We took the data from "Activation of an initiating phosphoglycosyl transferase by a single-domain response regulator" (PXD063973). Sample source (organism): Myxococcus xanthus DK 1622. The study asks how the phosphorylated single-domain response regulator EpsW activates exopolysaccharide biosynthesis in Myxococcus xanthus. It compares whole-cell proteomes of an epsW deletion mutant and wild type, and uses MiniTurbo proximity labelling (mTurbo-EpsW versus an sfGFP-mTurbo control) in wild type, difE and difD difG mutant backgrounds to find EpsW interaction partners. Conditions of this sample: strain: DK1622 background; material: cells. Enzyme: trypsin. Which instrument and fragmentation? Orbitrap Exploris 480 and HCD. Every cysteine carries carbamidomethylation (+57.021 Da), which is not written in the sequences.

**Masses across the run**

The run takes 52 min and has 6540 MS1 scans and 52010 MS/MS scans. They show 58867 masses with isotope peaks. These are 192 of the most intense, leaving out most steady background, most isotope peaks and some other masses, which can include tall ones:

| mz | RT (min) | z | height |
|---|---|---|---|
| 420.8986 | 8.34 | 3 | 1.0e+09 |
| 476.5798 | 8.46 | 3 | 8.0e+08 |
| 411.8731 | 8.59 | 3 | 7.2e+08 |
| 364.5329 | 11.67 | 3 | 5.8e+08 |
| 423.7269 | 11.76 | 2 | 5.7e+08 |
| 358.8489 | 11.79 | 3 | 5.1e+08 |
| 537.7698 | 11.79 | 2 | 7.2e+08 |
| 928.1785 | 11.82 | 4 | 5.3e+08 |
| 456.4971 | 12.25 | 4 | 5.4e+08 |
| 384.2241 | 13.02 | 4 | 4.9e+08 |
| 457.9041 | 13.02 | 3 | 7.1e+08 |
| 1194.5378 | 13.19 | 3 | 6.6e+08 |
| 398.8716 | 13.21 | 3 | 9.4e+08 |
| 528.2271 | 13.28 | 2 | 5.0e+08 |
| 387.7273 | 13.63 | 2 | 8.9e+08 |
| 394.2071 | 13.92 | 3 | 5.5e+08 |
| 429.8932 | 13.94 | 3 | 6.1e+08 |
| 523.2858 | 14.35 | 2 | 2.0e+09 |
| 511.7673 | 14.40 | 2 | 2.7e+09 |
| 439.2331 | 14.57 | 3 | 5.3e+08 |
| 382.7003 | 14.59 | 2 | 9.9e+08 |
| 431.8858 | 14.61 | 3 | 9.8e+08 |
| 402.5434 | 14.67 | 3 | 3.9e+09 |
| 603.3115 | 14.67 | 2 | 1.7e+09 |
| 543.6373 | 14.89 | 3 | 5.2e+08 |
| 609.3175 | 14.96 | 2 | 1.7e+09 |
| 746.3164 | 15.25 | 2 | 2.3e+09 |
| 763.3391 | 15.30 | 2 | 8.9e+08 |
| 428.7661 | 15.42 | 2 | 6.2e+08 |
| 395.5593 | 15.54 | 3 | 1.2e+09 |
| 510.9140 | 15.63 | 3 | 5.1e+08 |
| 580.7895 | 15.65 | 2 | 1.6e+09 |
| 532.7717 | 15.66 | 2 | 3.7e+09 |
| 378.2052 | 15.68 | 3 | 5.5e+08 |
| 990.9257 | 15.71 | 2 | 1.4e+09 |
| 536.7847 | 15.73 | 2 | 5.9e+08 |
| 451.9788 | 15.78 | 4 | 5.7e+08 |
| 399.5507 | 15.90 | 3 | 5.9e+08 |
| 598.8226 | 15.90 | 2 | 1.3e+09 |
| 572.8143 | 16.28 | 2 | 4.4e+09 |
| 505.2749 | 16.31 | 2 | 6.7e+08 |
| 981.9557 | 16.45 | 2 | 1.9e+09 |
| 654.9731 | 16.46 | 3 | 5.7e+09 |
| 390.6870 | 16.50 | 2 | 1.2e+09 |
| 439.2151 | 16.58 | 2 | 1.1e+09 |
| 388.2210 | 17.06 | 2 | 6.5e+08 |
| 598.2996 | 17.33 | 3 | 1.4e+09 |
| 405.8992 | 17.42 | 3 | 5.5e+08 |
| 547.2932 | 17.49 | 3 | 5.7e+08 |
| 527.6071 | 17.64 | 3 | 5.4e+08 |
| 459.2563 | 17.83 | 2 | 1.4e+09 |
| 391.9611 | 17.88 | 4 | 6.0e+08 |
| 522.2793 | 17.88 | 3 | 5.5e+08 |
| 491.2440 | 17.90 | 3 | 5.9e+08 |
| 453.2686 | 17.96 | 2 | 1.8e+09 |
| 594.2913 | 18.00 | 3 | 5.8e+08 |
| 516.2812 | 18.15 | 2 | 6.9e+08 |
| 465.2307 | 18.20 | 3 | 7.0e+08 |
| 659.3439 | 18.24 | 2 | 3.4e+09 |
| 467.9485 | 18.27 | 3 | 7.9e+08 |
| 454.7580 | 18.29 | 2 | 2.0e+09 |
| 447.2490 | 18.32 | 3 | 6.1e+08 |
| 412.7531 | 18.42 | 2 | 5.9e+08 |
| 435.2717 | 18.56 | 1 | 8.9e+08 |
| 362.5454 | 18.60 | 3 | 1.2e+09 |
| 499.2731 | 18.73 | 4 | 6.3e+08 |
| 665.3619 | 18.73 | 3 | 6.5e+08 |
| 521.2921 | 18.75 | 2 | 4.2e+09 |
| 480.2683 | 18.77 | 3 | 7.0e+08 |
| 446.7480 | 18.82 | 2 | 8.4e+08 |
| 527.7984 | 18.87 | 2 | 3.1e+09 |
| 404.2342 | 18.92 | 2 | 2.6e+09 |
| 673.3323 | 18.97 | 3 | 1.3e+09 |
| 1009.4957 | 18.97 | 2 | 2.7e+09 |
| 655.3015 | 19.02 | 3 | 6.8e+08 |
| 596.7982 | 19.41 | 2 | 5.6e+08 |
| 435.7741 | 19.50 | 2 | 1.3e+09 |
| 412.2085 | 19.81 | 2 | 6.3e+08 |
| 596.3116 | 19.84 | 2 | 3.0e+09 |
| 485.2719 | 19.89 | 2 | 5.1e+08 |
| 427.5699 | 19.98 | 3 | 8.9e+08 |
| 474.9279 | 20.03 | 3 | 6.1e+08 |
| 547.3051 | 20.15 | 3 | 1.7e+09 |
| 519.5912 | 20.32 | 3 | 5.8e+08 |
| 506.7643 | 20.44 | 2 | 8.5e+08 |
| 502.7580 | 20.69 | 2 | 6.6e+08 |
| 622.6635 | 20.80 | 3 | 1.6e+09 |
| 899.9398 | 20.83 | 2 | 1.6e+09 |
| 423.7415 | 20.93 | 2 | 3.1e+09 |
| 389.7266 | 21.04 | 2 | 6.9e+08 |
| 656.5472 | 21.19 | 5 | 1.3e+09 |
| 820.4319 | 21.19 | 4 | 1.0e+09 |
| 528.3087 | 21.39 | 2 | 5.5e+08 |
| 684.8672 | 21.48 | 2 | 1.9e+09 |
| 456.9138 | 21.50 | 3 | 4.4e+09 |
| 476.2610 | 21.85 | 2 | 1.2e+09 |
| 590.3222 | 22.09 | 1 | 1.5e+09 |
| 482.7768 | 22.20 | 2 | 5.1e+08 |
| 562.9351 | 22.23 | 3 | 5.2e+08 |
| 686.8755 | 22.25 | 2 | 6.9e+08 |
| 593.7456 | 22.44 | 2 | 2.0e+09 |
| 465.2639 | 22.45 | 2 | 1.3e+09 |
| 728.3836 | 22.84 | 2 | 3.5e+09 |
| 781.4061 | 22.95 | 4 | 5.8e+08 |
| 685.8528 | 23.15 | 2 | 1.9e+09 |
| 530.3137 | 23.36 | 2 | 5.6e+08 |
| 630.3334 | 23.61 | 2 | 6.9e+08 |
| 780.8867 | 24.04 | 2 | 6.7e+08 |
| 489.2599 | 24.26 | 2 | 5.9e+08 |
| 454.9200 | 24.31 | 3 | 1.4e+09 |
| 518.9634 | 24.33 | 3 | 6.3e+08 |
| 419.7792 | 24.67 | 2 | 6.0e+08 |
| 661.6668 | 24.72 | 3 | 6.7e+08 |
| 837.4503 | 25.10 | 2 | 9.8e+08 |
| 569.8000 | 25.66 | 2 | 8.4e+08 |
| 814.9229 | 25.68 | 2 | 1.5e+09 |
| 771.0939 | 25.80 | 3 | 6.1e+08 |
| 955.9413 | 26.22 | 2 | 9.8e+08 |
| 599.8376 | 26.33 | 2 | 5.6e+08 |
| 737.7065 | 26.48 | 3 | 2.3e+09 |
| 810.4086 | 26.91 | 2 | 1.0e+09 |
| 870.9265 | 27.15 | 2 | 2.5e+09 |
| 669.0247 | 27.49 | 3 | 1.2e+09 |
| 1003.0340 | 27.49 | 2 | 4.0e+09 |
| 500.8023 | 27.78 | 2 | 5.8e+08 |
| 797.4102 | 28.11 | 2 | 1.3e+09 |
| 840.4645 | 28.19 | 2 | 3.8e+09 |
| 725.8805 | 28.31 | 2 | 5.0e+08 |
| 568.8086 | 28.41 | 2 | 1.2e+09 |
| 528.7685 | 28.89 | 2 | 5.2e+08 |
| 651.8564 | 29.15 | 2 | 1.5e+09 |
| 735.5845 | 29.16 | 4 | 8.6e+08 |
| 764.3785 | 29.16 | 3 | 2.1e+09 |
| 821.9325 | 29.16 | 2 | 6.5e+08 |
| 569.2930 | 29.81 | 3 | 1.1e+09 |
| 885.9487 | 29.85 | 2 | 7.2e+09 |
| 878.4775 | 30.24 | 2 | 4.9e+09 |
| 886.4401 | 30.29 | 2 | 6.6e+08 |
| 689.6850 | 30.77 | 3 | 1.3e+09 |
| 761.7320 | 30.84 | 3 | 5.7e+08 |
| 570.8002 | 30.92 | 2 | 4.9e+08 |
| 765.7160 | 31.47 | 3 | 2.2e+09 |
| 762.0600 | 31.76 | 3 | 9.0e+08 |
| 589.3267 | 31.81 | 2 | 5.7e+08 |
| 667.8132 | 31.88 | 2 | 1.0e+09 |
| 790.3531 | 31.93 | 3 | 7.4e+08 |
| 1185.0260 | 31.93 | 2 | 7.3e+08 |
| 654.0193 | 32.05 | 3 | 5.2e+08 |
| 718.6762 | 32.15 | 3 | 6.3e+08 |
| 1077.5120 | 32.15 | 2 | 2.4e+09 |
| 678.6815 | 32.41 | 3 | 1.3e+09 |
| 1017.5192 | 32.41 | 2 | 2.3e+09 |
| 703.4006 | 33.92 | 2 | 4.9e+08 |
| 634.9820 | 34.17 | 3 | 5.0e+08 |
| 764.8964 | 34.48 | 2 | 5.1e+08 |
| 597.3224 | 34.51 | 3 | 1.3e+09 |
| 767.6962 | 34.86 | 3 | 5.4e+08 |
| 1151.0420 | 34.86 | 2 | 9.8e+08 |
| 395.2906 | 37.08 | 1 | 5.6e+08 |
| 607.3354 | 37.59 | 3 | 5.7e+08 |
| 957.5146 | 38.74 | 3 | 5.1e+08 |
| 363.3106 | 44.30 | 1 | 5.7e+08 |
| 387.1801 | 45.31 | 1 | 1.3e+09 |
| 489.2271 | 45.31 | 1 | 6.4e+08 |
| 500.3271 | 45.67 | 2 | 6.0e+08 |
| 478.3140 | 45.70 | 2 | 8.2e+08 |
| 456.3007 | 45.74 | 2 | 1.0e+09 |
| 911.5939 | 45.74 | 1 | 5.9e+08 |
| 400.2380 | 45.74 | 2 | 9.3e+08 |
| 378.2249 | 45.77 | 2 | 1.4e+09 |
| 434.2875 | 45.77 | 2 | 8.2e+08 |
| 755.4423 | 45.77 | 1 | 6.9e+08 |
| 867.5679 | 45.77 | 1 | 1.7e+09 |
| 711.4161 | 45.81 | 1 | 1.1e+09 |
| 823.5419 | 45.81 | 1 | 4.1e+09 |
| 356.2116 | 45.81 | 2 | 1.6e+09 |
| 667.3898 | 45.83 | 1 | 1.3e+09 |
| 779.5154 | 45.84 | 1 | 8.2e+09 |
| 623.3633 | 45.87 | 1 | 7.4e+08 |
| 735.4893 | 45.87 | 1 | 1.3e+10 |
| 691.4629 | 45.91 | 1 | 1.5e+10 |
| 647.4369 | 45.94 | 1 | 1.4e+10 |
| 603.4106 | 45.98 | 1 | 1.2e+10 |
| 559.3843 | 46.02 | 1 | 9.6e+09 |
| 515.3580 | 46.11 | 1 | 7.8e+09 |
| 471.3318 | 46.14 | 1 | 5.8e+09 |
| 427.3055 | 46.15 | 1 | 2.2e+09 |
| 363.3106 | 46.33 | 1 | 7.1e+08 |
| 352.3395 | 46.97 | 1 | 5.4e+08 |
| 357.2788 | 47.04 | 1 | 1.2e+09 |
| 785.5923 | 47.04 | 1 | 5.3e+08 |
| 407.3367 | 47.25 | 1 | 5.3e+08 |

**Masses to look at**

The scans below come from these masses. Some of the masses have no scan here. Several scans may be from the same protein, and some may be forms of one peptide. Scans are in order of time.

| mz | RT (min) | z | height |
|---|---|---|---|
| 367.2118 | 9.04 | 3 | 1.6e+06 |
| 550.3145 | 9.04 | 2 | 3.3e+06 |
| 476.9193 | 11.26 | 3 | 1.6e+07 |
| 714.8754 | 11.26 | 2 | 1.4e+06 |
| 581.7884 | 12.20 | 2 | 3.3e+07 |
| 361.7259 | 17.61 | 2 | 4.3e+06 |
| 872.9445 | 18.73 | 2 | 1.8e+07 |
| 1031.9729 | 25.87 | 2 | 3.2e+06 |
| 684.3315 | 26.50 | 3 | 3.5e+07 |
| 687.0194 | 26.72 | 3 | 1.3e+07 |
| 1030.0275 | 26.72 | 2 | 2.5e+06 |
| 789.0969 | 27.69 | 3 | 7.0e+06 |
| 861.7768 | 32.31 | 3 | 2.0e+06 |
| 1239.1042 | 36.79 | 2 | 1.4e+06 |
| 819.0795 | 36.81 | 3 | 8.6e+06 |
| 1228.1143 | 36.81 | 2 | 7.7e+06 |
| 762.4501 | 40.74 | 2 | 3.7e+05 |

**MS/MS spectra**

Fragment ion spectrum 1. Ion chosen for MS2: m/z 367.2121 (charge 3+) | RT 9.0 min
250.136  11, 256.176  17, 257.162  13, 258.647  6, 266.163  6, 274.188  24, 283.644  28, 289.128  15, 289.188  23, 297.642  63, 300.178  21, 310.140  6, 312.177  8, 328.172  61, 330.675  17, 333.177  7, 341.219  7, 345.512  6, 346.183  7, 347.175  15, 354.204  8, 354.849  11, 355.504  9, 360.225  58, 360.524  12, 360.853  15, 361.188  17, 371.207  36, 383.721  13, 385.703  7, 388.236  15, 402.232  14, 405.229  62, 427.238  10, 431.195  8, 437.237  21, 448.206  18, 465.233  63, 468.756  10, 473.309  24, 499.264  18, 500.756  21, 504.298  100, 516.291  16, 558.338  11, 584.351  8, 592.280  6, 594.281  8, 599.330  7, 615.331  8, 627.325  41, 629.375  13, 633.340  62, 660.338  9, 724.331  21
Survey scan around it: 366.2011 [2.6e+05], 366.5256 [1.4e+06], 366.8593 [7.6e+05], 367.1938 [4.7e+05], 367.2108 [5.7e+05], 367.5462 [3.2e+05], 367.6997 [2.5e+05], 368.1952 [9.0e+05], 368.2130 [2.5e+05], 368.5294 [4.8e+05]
Ions assigned: 289.188 y3 | 360.225 y4 | 473.309 y5 | 256.176 b2 | 371.207 b3 | 499.264 b4 | 250.136 b4²⁺ | 627.325 b5 | 584.351 y6-NH3 | 468.756 b9-NH3²⁺ | 599.330 a5
Leading candidate: RVDQQLAAAK
Estimated confidence: firm, 99%
Source protein: Response regulator FrzS (frzS, Q1D4U9)
Looks chimeric with: RGNHEVMVR (3+), giving 274.188 y2 | 328.172 b3 | 405.229 y3 | 465.233 b4 | 504.298 y4 | 594.281 b5 | 633.340 y5

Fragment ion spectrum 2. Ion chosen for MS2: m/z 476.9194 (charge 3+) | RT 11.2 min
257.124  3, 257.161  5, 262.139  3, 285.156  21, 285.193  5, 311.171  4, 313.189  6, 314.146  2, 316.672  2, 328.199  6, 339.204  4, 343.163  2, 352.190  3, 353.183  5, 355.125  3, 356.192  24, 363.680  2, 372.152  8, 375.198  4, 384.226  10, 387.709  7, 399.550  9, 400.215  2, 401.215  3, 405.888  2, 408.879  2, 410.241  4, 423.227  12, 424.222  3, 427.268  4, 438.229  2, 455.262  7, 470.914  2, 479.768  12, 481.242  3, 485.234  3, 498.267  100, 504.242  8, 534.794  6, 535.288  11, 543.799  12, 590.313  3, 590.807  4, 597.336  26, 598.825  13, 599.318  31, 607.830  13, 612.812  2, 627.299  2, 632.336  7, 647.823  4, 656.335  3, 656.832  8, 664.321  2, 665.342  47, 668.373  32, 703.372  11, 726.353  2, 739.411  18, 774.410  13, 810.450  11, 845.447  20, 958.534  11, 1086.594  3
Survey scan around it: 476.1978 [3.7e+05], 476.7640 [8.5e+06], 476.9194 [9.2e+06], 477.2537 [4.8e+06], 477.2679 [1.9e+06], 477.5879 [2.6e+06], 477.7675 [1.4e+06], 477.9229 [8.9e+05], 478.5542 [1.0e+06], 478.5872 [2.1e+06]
Ions assigned: 375.198 y3 | 504.242 y4 | 632.336 y5 | 316.672 y5²⁺ | 703.372 y6 | 352.190 y6²⁺ | 774.410 y7 | 387.709 y7²⁺ | 845.447 y8 | 423.227 y8²⁺ | 958.534 y9 | 479.768 y9²⁺ | 1086.594 y10 | 543.799 y10²⁺ | 607.830 y11²⁺ | 665.342 y12²⁺ | 343.163 b3 | 534.794 y10-H2O²⁺ | 535.288 y10-NH3²⁺ | 598.825 y11-H2O²⁺ | 599.318 y11-NH3²⁺ | 656.335 y12-H2O²⁺ | 656.832 y12-NH3²⁺ | 470.914 prec-H2O³⁺ | 257.124 int. QQ | 313.189 int. QLA | 372.152 int. DQQ | 384.226 int. QLAA | 485.234 int. DQQL
Leading candidate: VDQQLAAAKEEAR
Estimated confidence: firm, 99%
Source protein: Response regulator FrzS (frzS, Q1D4U9)
Looks chimeric with: AAAAAVPPER (2+), giving 285.156 b4 | 356.192 b5 | 401.215 y3 | 455.262 b6 | 498.267 y4 | 597.336 y5 | 668.373 y6 | 739.411 y7 | 810.450 y8

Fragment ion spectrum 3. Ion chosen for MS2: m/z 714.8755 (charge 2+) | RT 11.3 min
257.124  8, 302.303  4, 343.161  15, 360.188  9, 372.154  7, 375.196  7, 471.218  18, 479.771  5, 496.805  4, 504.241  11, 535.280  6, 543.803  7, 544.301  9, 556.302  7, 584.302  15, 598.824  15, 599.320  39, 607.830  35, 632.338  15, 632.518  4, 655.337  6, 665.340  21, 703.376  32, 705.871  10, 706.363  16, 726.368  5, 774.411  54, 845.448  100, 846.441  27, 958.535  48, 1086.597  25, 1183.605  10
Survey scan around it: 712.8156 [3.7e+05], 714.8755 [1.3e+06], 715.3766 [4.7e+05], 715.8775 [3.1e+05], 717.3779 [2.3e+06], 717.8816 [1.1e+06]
Same neutral mass as scan 2, in a different charge state and at about the same time. Shared peaks include scan 2's y7, y8, y9, y9²⁺, y10, y10²⁺, y11²⁺ and y12²⁺.
Ions assigned: 375.196 y3 | 504.241 y4 | 632.338 y5 | 703.376 y6 | 774.411 y7 | 845.448 y8 | 958.535 y9 | 479.771 y9²⁺ | 1086.597 y10 | 543.803 y10²⁺ | 607.830 y11²⁺ | 665.340 y12²⁺ | 343.161 b3 | 471.218 b4 | 584.302 b5 | 655.337 b6 | 726.368 b7 | 1183.605 b11 | 535.280 y10-NH3²⁺ | 598.824 y11-H2O²⁺ | 599.320 y11-NH3²⁺ | 705.871 prec-H2O²⁺ | 706.363 prec-NH3²⁺ | 257.124 int. QQ | 372.154 int. DQQ | 544.301 y10²⁺ M+1
Leading candidate: VDQQLAAAKEEAR
Estimated confidence: firm, 99%
Source protein: Response regulator FrzS (frzS, Q1D4U9)

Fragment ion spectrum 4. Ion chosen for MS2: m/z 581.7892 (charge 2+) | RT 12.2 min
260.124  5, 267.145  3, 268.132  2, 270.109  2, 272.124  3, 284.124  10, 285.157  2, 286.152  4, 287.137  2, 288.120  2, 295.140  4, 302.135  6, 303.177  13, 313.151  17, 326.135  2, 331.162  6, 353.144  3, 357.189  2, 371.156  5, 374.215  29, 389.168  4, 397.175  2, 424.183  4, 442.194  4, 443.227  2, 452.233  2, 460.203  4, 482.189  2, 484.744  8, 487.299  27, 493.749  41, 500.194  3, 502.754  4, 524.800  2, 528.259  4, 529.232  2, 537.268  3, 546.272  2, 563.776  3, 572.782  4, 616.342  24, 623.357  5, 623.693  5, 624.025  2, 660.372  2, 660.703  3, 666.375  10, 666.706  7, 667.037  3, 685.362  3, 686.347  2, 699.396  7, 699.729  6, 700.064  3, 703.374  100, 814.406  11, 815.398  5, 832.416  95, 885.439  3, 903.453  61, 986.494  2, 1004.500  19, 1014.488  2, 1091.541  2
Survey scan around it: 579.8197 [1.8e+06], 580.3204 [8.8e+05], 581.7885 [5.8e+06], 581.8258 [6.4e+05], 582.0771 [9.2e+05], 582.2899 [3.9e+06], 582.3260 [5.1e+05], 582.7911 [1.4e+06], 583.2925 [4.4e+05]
Ions assigned: 303.177 y2 | 374.215 y3 | 487.299 y4 | 616.342 y5 | 703.374 y6 | 832.416 y7 | 903.453 y8 | 452.233 y8²⁺ | 1004.500 y9 | 502.754 y9²⁺ | 1091.541 y10 | 546.272 y10²⁺ | 260.124 b3 | 331.162 b4 | 460.203 b5 | 286.152 y2-NH3 | 357.189 y3-NH3 | 685.362 y6-H2O | 686.347 y6-NH3 | 814.406 y7-H2O | 815.398 y7-NH3 | 885.439 y8-H2O | 443.227 y8-H2O²⁺ | 986.494 y9-H2O | 493.749 y9-H2O²⁺ | 537.268 y10-H2O²⁺ | 313.151 b4-H2O | 442.194 b5-H2O | 572.782 prec-H2O²⁺ | 270.109 int. AES-H2O | 284.124 int. TAE-H2O | 288.120 int. AES | 302.135 int. TAE | 389.168 int. STAE
Leading candidate: ASTAESELAQR
Estimated confidence: firm, 99%
Source protein: Response regulator FrzS (frzS, Q1D4U9)

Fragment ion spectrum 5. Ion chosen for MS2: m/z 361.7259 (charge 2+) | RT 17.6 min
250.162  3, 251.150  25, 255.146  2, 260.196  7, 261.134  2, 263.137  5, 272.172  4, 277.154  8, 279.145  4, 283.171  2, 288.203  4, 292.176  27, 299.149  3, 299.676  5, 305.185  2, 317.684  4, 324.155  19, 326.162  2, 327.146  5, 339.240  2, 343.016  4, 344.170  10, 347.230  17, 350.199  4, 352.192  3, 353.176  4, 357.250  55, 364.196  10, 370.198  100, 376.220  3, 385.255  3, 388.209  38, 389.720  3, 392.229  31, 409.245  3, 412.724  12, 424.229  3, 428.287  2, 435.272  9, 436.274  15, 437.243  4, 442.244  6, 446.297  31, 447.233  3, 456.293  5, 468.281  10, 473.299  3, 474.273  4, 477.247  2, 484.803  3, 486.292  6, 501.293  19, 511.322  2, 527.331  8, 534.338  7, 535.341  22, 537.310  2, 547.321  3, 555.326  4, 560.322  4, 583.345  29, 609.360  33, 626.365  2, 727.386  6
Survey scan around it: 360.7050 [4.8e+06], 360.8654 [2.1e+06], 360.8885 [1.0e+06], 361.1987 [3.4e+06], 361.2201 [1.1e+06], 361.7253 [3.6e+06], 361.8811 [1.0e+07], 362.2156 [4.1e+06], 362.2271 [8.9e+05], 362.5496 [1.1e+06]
Ions assigned: nothing assigned
Leading candidate: no confident match
Some peaks fit a peptide that may have been co-isolated: HIHLPEPIK (3+), giving 251.150 b2 | 260.196 y2 | 357.250 y3 | 388.209 b3 | 486.292 y4 | 501.293 b4 | 583.345 y5 | 727.386 b6

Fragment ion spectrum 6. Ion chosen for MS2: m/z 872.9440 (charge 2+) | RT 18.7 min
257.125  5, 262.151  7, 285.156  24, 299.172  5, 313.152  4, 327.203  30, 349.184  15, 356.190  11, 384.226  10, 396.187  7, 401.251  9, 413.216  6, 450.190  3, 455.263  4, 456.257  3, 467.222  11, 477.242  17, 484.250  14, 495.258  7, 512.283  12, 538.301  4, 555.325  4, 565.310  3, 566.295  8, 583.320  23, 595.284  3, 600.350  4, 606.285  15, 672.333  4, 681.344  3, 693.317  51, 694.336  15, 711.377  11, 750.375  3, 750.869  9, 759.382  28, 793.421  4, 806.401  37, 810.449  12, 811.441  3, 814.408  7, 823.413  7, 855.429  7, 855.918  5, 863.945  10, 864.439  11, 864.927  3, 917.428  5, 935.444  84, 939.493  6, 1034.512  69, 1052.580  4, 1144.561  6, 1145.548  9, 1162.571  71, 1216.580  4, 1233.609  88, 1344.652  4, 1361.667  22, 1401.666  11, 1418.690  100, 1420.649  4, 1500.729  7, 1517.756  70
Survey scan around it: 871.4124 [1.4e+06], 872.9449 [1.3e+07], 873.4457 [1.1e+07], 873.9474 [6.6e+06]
Ions assigned: 262.151 y2 | 349.184 y3 | 477.242 y4 | 606.285 y5 | 693.317 y6 | 806.401 y7 | 935.444 y8 | 1034.512 y9 | 1162.571 y10 | 1233.609 y11 | 1361.667 y12 | 681.344 y12²⁺ | 1418.690 y13 | 1517.756 y14 | 759.382 y14²⁺ | 823.413 y15²⁺ | 327.203 b3 | 384.226 b4 | 512.283 b5 | 583.320 b6 | 711.377 b7 | 810.449 b8 | 939.493 b9 | 1052.580 b10 | 917.428 y8-H2O | 1144.561 y10-H2O | 1145.548 y10-NH3 | 1216.580 y11-NH3 | 1344.652 y12-NH3 | 672.333 y12-H2O²⁺ | 1401.666 y13-NH3 | 1500.729 y14-NH3 | 750.375 y14-H2O²⁺ | 750.869 y14-NH3²⁺ | 814.408 y15-H2O²⁺ | 495.258 b5-NH3 | 565.310 b6-H2O | 566.295 b6-NH3 | 793.421 b8-NH3 | 555.325 a6 | 863.945 prec-H2O²⁺ | 864.439 prec-NH3²⁺ | 257.125 int. GQA | 285.156 int. QVG | 299.172 int. AQV | 356.190 int. VGQA | 413.216 int. QVGQ
Leading candidate: VQVGQAQVELSEQSSR
Estimated confidence: firm, 99%
Source protein: Response regulator FrzS (frzS, Q1D4U9)

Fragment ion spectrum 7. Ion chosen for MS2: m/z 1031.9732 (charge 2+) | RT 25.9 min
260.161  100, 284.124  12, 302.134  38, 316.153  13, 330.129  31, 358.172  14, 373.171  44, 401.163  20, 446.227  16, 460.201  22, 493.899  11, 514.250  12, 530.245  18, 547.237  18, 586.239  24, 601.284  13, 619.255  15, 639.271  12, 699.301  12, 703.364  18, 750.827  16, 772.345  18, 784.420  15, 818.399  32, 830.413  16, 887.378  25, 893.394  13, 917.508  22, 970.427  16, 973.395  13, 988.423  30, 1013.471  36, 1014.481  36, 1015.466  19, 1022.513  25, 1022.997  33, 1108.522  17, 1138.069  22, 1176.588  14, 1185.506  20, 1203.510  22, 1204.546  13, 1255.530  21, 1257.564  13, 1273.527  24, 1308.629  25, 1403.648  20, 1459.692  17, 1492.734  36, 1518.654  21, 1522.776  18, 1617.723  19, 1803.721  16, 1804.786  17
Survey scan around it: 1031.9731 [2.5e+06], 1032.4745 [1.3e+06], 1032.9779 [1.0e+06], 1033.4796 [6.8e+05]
Ions assigned: 260.161 y2 | 446.227 y4 | 1176.588 y12 | 1459.692 y15 | 302.134 b3 | 373.171 b4 | 460.201 b5 | 547.237 b6 | 772.345 b9 | 887.378 b10 | 988.423 b11 | 1203.510 b14 | 1403.648 b16 | 1518.654 b17 | 1617.723 b18 | 284.124 b3-H2O | 586.239 b7-H2O | 970.427 b11-H2O | 1185.506 b14-H2O | 316.153 int. SLD | 330.129 int. DVD
Leading candidate: TEAASSGPADTGGTSLDVDALQ
Estimated confidence: firm, 99%
Source protein: Biotin carboxyl carrier protein of acetyl-CoA carboxylase (accB, Q1D0B8)

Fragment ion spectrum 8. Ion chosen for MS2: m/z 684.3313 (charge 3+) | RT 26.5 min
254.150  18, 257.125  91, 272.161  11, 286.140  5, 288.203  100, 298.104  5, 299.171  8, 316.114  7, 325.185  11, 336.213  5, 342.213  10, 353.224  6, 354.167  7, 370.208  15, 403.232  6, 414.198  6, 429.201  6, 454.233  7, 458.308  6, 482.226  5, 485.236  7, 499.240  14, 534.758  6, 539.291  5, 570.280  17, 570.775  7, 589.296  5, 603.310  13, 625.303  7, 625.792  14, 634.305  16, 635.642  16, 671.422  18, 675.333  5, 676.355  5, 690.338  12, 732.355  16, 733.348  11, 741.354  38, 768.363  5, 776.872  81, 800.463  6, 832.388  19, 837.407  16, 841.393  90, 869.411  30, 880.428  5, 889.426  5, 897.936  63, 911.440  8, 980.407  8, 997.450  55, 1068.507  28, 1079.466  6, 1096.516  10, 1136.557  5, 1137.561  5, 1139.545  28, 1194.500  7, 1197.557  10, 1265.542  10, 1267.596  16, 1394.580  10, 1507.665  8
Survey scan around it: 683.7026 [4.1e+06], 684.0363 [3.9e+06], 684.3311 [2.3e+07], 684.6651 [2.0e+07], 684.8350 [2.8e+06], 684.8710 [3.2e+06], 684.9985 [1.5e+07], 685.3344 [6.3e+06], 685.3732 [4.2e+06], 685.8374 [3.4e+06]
Ions assigned: 288.203 y2 | 403.232 y3 | 603.310 y5 | 732.355 y6 | 869.411 y7 | 499.240 y8²⁺ | 1068.507 y9 | 534.758 y9²⁺ | 1139.545 y10 | 1267.596 y11 | 634.305 y11²⁺ | 741.354 y13²⁺ | 776.872 y14²⁺ | 841.393 y15²⁺ | 897.936 y16²⁺ | 257.125 b3 | 370.208 b4 | 625.303 y11-H2O²⁺ | 625.792 y11-NH3²⁺ | 768.363 y14-NH3²⁺ | 832.388 y15-H2O²⁺ | 889.426 y16-NH3²⁺ | 482.226 b5-NH3 | 342.213 a4 | 286.140 int. ADV | 298.104 int. EAD-H2O | 299.171 int. GQL | 316.114 int. EAD | 414.198 int. ADVQ | 429.201 int. LEAD
Leading candidate: AGQLEADVQAAQHEAEDLR
Estimated confidence: firm, 99%
Source protein: Response regulator FrzS (frzS, Q1D4U9)

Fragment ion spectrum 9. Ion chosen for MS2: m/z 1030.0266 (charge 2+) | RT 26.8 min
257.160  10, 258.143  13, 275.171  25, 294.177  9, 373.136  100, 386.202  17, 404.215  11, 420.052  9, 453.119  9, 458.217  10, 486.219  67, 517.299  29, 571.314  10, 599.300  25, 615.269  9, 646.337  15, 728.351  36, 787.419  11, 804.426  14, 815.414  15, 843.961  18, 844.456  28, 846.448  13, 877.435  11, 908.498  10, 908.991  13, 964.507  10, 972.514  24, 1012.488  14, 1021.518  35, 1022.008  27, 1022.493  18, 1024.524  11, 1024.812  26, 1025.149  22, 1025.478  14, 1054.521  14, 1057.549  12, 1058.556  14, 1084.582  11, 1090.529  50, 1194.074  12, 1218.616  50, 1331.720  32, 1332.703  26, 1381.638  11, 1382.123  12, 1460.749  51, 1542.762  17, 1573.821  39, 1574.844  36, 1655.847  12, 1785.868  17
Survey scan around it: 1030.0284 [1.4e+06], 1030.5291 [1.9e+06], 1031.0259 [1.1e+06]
Ions assigned: 275.171 y2 | 404.215 y3 | 517.299 y4 | 646.337 y5 | 846.448 y7 | 1090.529 y9 | 1218.616 y10 | 1331.720 y11 | 1460.749 y12 | 1573.821 y13 | 787.419 y13²⁺ | 843.961 y14²⁺ | 908.498 y15²⁺ | 972.514 y16²⁺ | 373.136 b3 | 486.219 b4 | 599.300 b5 | 728.351 b6 | 1542.762 b13 | 1655.847 b14 | 257.160 y2-H2O | 258.143 y2-NH3 | 386.202 y3-H2O | 1021.518 prec-NH3²⁺ | 844.456 y14²⁺ M+1 | 908.991 y15²⁺ M+1
Leading candidate: DQEIIELKDESLELEQK
Estimated confidence: firm, 99%
Source protein: Response regulator FrzS (frzS, Q1D4U9)

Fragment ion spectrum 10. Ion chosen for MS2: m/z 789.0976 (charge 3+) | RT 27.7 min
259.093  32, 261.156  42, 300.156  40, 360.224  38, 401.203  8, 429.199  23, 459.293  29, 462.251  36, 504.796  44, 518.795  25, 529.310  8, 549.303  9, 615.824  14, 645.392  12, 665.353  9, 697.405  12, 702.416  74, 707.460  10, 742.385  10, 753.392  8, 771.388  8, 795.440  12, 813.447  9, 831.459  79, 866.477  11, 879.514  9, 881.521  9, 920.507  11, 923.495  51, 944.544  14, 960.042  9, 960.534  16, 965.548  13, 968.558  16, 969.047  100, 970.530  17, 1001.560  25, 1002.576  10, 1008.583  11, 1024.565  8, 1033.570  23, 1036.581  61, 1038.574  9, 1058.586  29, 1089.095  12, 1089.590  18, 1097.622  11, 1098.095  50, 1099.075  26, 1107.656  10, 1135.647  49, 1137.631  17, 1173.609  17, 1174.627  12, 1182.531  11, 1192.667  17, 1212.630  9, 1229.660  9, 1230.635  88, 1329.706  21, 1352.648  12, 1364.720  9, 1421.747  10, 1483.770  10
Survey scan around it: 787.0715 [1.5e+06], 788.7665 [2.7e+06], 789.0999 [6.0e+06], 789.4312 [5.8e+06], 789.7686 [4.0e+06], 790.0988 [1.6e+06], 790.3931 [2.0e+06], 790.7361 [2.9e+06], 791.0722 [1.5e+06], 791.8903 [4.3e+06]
Ions assigned: nothing assigned
Leading candidate: no confident match

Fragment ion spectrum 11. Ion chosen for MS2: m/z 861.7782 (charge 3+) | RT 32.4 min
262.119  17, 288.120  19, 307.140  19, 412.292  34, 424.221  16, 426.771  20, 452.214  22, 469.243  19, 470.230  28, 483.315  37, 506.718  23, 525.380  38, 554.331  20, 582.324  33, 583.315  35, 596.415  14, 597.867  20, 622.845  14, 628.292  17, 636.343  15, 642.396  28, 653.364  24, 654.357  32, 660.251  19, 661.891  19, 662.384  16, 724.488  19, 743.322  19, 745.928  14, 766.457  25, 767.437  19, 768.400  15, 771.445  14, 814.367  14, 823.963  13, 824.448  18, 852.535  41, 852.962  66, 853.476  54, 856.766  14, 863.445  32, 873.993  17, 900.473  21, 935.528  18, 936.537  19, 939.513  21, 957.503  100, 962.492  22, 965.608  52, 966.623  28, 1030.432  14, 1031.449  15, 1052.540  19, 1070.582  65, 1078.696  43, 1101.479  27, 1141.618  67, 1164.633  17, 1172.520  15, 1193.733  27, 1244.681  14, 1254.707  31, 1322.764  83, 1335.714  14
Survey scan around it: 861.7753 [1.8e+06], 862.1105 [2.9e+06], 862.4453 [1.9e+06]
Ions assigned: 412.292 b4 | 525.380 b5 | 596.415 b6 | 852.535 b8 | 426.771 b8²⁺ | 965.608 b9 | 483.315 b9²⁺ | 1078.696 b10 | 1193.733 b11 | 1322.764 b12 | 661.891 b12²⁺ | 745.928 b14²⁺ | 653.364 b12-NH3²⁺ | 823.963 b16-H2O²⁺ | 824.448 b16-NH3²⁺ | 873.993 b17-NH3²⁺ | 288.120 int. ASE
Leading candidate: KALVIAQQLLDEPASSVADDASEAAA
Estimated confidence: good, 90%
Source protein: Response regulator FrzS (frzS, Q1D4U9)

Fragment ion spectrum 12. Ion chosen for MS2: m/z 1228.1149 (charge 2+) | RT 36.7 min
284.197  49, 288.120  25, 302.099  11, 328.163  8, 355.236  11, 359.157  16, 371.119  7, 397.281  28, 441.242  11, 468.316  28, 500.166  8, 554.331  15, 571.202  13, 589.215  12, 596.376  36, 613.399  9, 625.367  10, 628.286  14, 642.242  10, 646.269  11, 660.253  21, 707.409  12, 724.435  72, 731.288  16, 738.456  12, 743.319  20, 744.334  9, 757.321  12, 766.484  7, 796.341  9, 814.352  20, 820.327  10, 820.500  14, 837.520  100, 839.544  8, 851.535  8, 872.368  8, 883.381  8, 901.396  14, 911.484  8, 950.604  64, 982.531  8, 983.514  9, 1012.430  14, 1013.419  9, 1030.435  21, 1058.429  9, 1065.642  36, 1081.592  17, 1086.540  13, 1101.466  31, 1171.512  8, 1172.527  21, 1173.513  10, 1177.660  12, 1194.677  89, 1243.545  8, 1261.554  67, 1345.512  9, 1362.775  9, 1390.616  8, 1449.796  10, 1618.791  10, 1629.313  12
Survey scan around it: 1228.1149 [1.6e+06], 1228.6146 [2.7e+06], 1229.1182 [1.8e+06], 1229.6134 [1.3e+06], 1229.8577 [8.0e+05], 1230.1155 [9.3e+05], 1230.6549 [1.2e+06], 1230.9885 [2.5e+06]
Relative to scan 11, the neutral mass is about 128.10 Da lighter. Shifted by that mass: that scan's b4 to 284.197 (b3 here), b5 to 397.281 (b4 here), b6 to 468.316 (b5 here), b8 to 724.435 (b7 here), b9 to 837.520 (b8 here).
Ions assigned: 820.327 y9 | 1261.554 y14 | 284.197 b3 | 397.281 b4 | 468.316 b5 | 596.376 b6 | 724.435 b7 | 837.520 b8 | 950.604 b9 | 1194.677 b11 | 1362.775 b13 | 1449.796 b14 | 731.288 y8-H2O | 901.396 y10-H2O | 1243.545 y14-H2O | 707.409 b7-NH3 | 820.500 b8-NH3 | 288.120 int. ASE | 302.099 int. ADD | 328.163 int. AQQ | 355.236 int. QLL | 359.157 int. ASEA | 441.242 int. IAQQ
Leading candidate: ALVIAQQLLDEPASSVADDASEAAA
Estimated confidence: firm, 99%
Source protein: Response regulator FrzS (frzS, Q1D4U9)

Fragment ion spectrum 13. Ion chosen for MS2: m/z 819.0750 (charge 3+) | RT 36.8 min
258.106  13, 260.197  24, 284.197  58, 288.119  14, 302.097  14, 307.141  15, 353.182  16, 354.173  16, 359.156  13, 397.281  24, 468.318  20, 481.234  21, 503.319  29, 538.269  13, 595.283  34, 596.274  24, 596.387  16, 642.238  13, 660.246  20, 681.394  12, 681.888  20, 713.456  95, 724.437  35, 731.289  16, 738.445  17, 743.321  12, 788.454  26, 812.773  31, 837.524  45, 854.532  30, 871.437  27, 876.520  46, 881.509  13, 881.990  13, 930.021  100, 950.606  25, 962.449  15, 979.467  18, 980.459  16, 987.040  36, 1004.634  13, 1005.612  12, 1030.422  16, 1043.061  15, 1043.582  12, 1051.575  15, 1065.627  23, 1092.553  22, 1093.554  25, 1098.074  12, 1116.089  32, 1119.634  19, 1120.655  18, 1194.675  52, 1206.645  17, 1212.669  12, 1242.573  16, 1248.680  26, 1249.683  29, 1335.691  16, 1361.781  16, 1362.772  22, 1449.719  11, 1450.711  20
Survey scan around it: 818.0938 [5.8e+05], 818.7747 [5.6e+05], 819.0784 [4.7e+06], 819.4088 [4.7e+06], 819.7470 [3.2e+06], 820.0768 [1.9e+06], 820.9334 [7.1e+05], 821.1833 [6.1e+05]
Same neutral mass as scan 12, in a different charge state and at about the same time. The peaks in common include that scan's b4, b5, b6, b7, b8, b9, b11 and b13.
Ions assigned: 284.197 b3 | 397.281 b4 | 468.318 b5 | 596.387 b6 | 724.437 b7 | 837.524 b8 | 950.606 b9 | 1065.627 b10 | 1194.675 b11 | 1362.772 b13 | 731.289 y8-H2O | 288.119 int. ASE | 302.097 int. ADD | 359.156 int. ASEA
Leading candidate: ALVIAQQLLDEPASSVADDASEAAA
Estimated confidence: good, 90%
Source protein: Response regulator FrzS (frzS, Q1D4U9)

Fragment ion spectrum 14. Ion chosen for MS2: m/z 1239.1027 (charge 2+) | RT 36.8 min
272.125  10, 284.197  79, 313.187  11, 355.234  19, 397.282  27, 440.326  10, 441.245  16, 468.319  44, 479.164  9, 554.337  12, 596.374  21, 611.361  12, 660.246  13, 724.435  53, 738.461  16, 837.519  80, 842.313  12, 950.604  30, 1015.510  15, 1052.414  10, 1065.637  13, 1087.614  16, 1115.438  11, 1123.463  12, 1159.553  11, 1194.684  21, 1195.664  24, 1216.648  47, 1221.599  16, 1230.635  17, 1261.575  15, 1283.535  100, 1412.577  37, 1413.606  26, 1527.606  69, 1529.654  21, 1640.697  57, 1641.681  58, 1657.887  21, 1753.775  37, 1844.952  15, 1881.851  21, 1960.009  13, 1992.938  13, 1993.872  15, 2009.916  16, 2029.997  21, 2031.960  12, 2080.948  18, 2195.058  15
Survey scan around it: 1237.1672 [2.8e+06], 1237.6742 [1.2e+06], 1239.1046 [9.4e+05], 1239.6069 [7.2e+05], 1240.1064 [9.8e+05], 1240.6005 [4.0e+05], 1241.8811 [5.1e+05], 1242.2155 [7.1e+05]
Relative to scan 12, the neutral mass is about 21.98 Da heavier. The peaks in common include scan 12's b3, b4, b5, b6, b7, b8, b9 and b11. Moved by the same mass: scan 12's y9 to 842.313, y14 to 1283.535.
Ions assigned: 842.313 y9 | 1115.438 y12 | 1283.535 y14 | 1412.577 y15 | 1527.606 y16 | 1640.697 y17 | 1753.775 y18 | 1881.851 y19 | 2009.916 y20 | 2080.948 y21 | 284.197 b3 | 397.282 b4 | 468.319 b5 | 596.374 b6 | 724.435 b7 | 837.519 b8 | 950.604 b9 | 1065.637 b10 | 1194.684 b11 | 2029.997 b20 | 440.326 a5 | 272.125 int. EAA | 313.187 int. IAQ | 355.234 int. QLL | 441.245 int. IAQQ
Leading candidate: ALVIAQQLLDEPASSVADDASEAAA with a sodium ion in place of a proton (+21.982 Da) (unlocalised)
Estimated confidence: good, 90%
Source protein: Response regulator FrzS (frzS, Q1D4U9)

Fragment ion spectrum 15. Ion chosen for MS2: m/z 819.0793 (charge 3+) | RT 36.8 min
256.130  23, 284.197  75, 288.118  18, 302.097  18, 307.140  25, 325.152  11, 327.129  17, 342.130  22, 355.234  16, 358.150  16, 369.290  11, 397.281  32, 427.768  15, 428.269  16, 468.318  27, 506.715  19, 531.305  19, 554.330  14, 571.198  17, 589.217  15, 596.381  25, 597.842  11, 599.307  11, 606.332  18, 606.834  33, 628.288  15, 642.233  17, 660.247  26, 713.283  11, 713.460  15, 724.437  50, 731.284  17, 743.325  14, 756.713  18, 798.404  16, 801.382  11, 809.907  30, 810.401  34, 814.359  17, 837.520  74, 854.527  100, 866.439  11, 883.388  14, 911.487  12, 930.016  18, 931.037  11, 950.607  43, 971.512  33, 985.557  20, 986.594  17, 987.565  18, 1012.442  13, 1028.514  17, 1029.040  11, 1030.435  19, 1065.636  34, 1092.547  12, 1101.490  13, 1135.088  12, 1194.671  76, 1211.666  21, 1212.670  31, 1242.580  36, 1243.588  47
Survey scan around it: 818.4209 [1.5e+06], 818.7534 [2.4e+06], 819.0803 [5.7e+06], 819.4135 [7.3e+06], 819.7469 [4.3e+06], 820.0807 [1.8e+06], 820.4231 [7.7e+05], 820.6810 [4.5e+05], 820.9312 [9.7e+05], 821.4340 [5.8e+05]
Same neutral mass as scan 12, at another charge and at about the same time. Shared peaks include scan 12's b3, b4, b5, b6, b7, b8, b9 and b11.
Ions assigned: 284.197 b3 | 397.281 b4 | 468.318 b5 | 596.381 b6 | 724.437 b7 | 837.520 b8 | 950.607 b9 | 1065.636 b10 | 1194.671 b11 | 731.284 y8-H2O | 256.130 int. PAS | 288.118 int. ASE | 302.097 int. ADD | 342.130 int. DEP | 355.234 int. QLL
Leading candidate: ALVIAQQLLDEPASSVADDASEAAA
Estimated confidence: good, 90%
Source protein: Response regulator FrzS (frzS, Q1D4U9)
Looks chimeric with: INGEEKELDVDPEMPLLWAVR (3+), giving 531.305 y4 | 854.527 y7 | 1211.666 y10 | 1242.580 b11

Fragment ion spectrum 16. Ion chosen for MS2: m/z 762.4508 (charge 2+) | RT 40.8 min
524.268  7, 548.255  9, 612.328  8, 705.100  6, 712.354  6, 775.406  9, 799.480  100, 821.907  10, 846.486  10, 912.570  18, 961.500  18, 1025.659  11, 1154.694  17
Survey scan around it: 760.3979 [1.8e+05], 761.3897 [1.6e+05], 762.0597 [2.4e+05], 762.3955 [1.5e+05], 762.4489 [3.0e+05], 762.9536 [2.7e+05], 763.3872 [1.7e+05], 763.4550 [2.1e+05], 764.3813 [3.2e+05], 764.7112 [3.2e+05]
Ions assigned: 799.480 y7 | 912.570 y8 | 1025.659 y9 | 1154.694 y10 | 612.328 b6
Leading candidate: GLAQELLPPFIGIR
Estimated confidence: good, 90%
Source protein: Phosphoenolpyruvate kinase (MXAN_6823, Q1CXD3)

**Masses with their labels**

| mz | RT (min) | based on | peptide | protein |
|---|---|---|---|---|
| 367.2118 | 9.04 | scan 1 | RVDQQLAAAK | frzS |
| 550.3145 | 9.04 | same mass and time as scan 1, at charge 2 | RVDQQLAAAK | frzS |
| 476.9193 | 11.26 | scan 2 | VDQQLAAAKEEAR | frzS |
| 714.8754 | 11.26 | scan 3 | VDQQLAAAKEEAR | frzS |
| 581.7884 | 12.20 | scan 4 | ASTAESELAQR | frzS |
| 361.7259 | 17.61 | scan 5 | no label | - |
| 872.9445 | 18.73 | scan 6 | VQVGQAQVELSEQSSR | frzS |
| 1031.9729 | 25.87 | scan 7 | TEAASSGPADTGGTSLDVDALQ | accB |
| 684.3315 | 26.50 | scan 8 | AGQLEADVQAAQHEAEDLR | frzS |
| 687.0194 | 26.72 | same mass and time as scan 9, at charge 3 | DQEIIELKDESLELEQK | frzS |
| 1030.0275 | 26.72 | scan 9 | DQEIIELKDESLELEQK | frzS |
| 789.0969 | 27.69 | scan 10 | no label | - |
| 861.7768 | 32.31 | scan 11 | KALVIAQQLLDEPASSVADDASEAAA | frzS |
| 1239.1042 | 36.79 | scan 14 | ALVIAQQLLDEPASSVADDASEAAA and a sodium ion in place of a proton (+21.982 Da), position not fixed by the fragments | frzS |
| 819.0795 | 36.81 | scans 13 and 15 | ALVIAQQLLDEPASSVADDASEAAA | frzS |
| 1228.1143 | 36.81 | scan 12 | ALVIAQQLLDEPASSVADDASEAAA | frzS |
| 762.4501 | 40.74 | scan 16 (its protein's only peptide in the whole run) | GLAQELLPPFIGIR | Phosphoenolpyruvate kinase (Q1CXD3) (rests on one peptide) |

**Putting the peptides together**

- Scans 1, 2, 3, 4, 6, 8, 9, 11, 12, 13, 14 and 15: 8 peptides of Response regulator FrzS (frzS, Q1D4U9). These scans cover residues 364-391, 411-424, 458-492 and 537-562 of its 562 residues.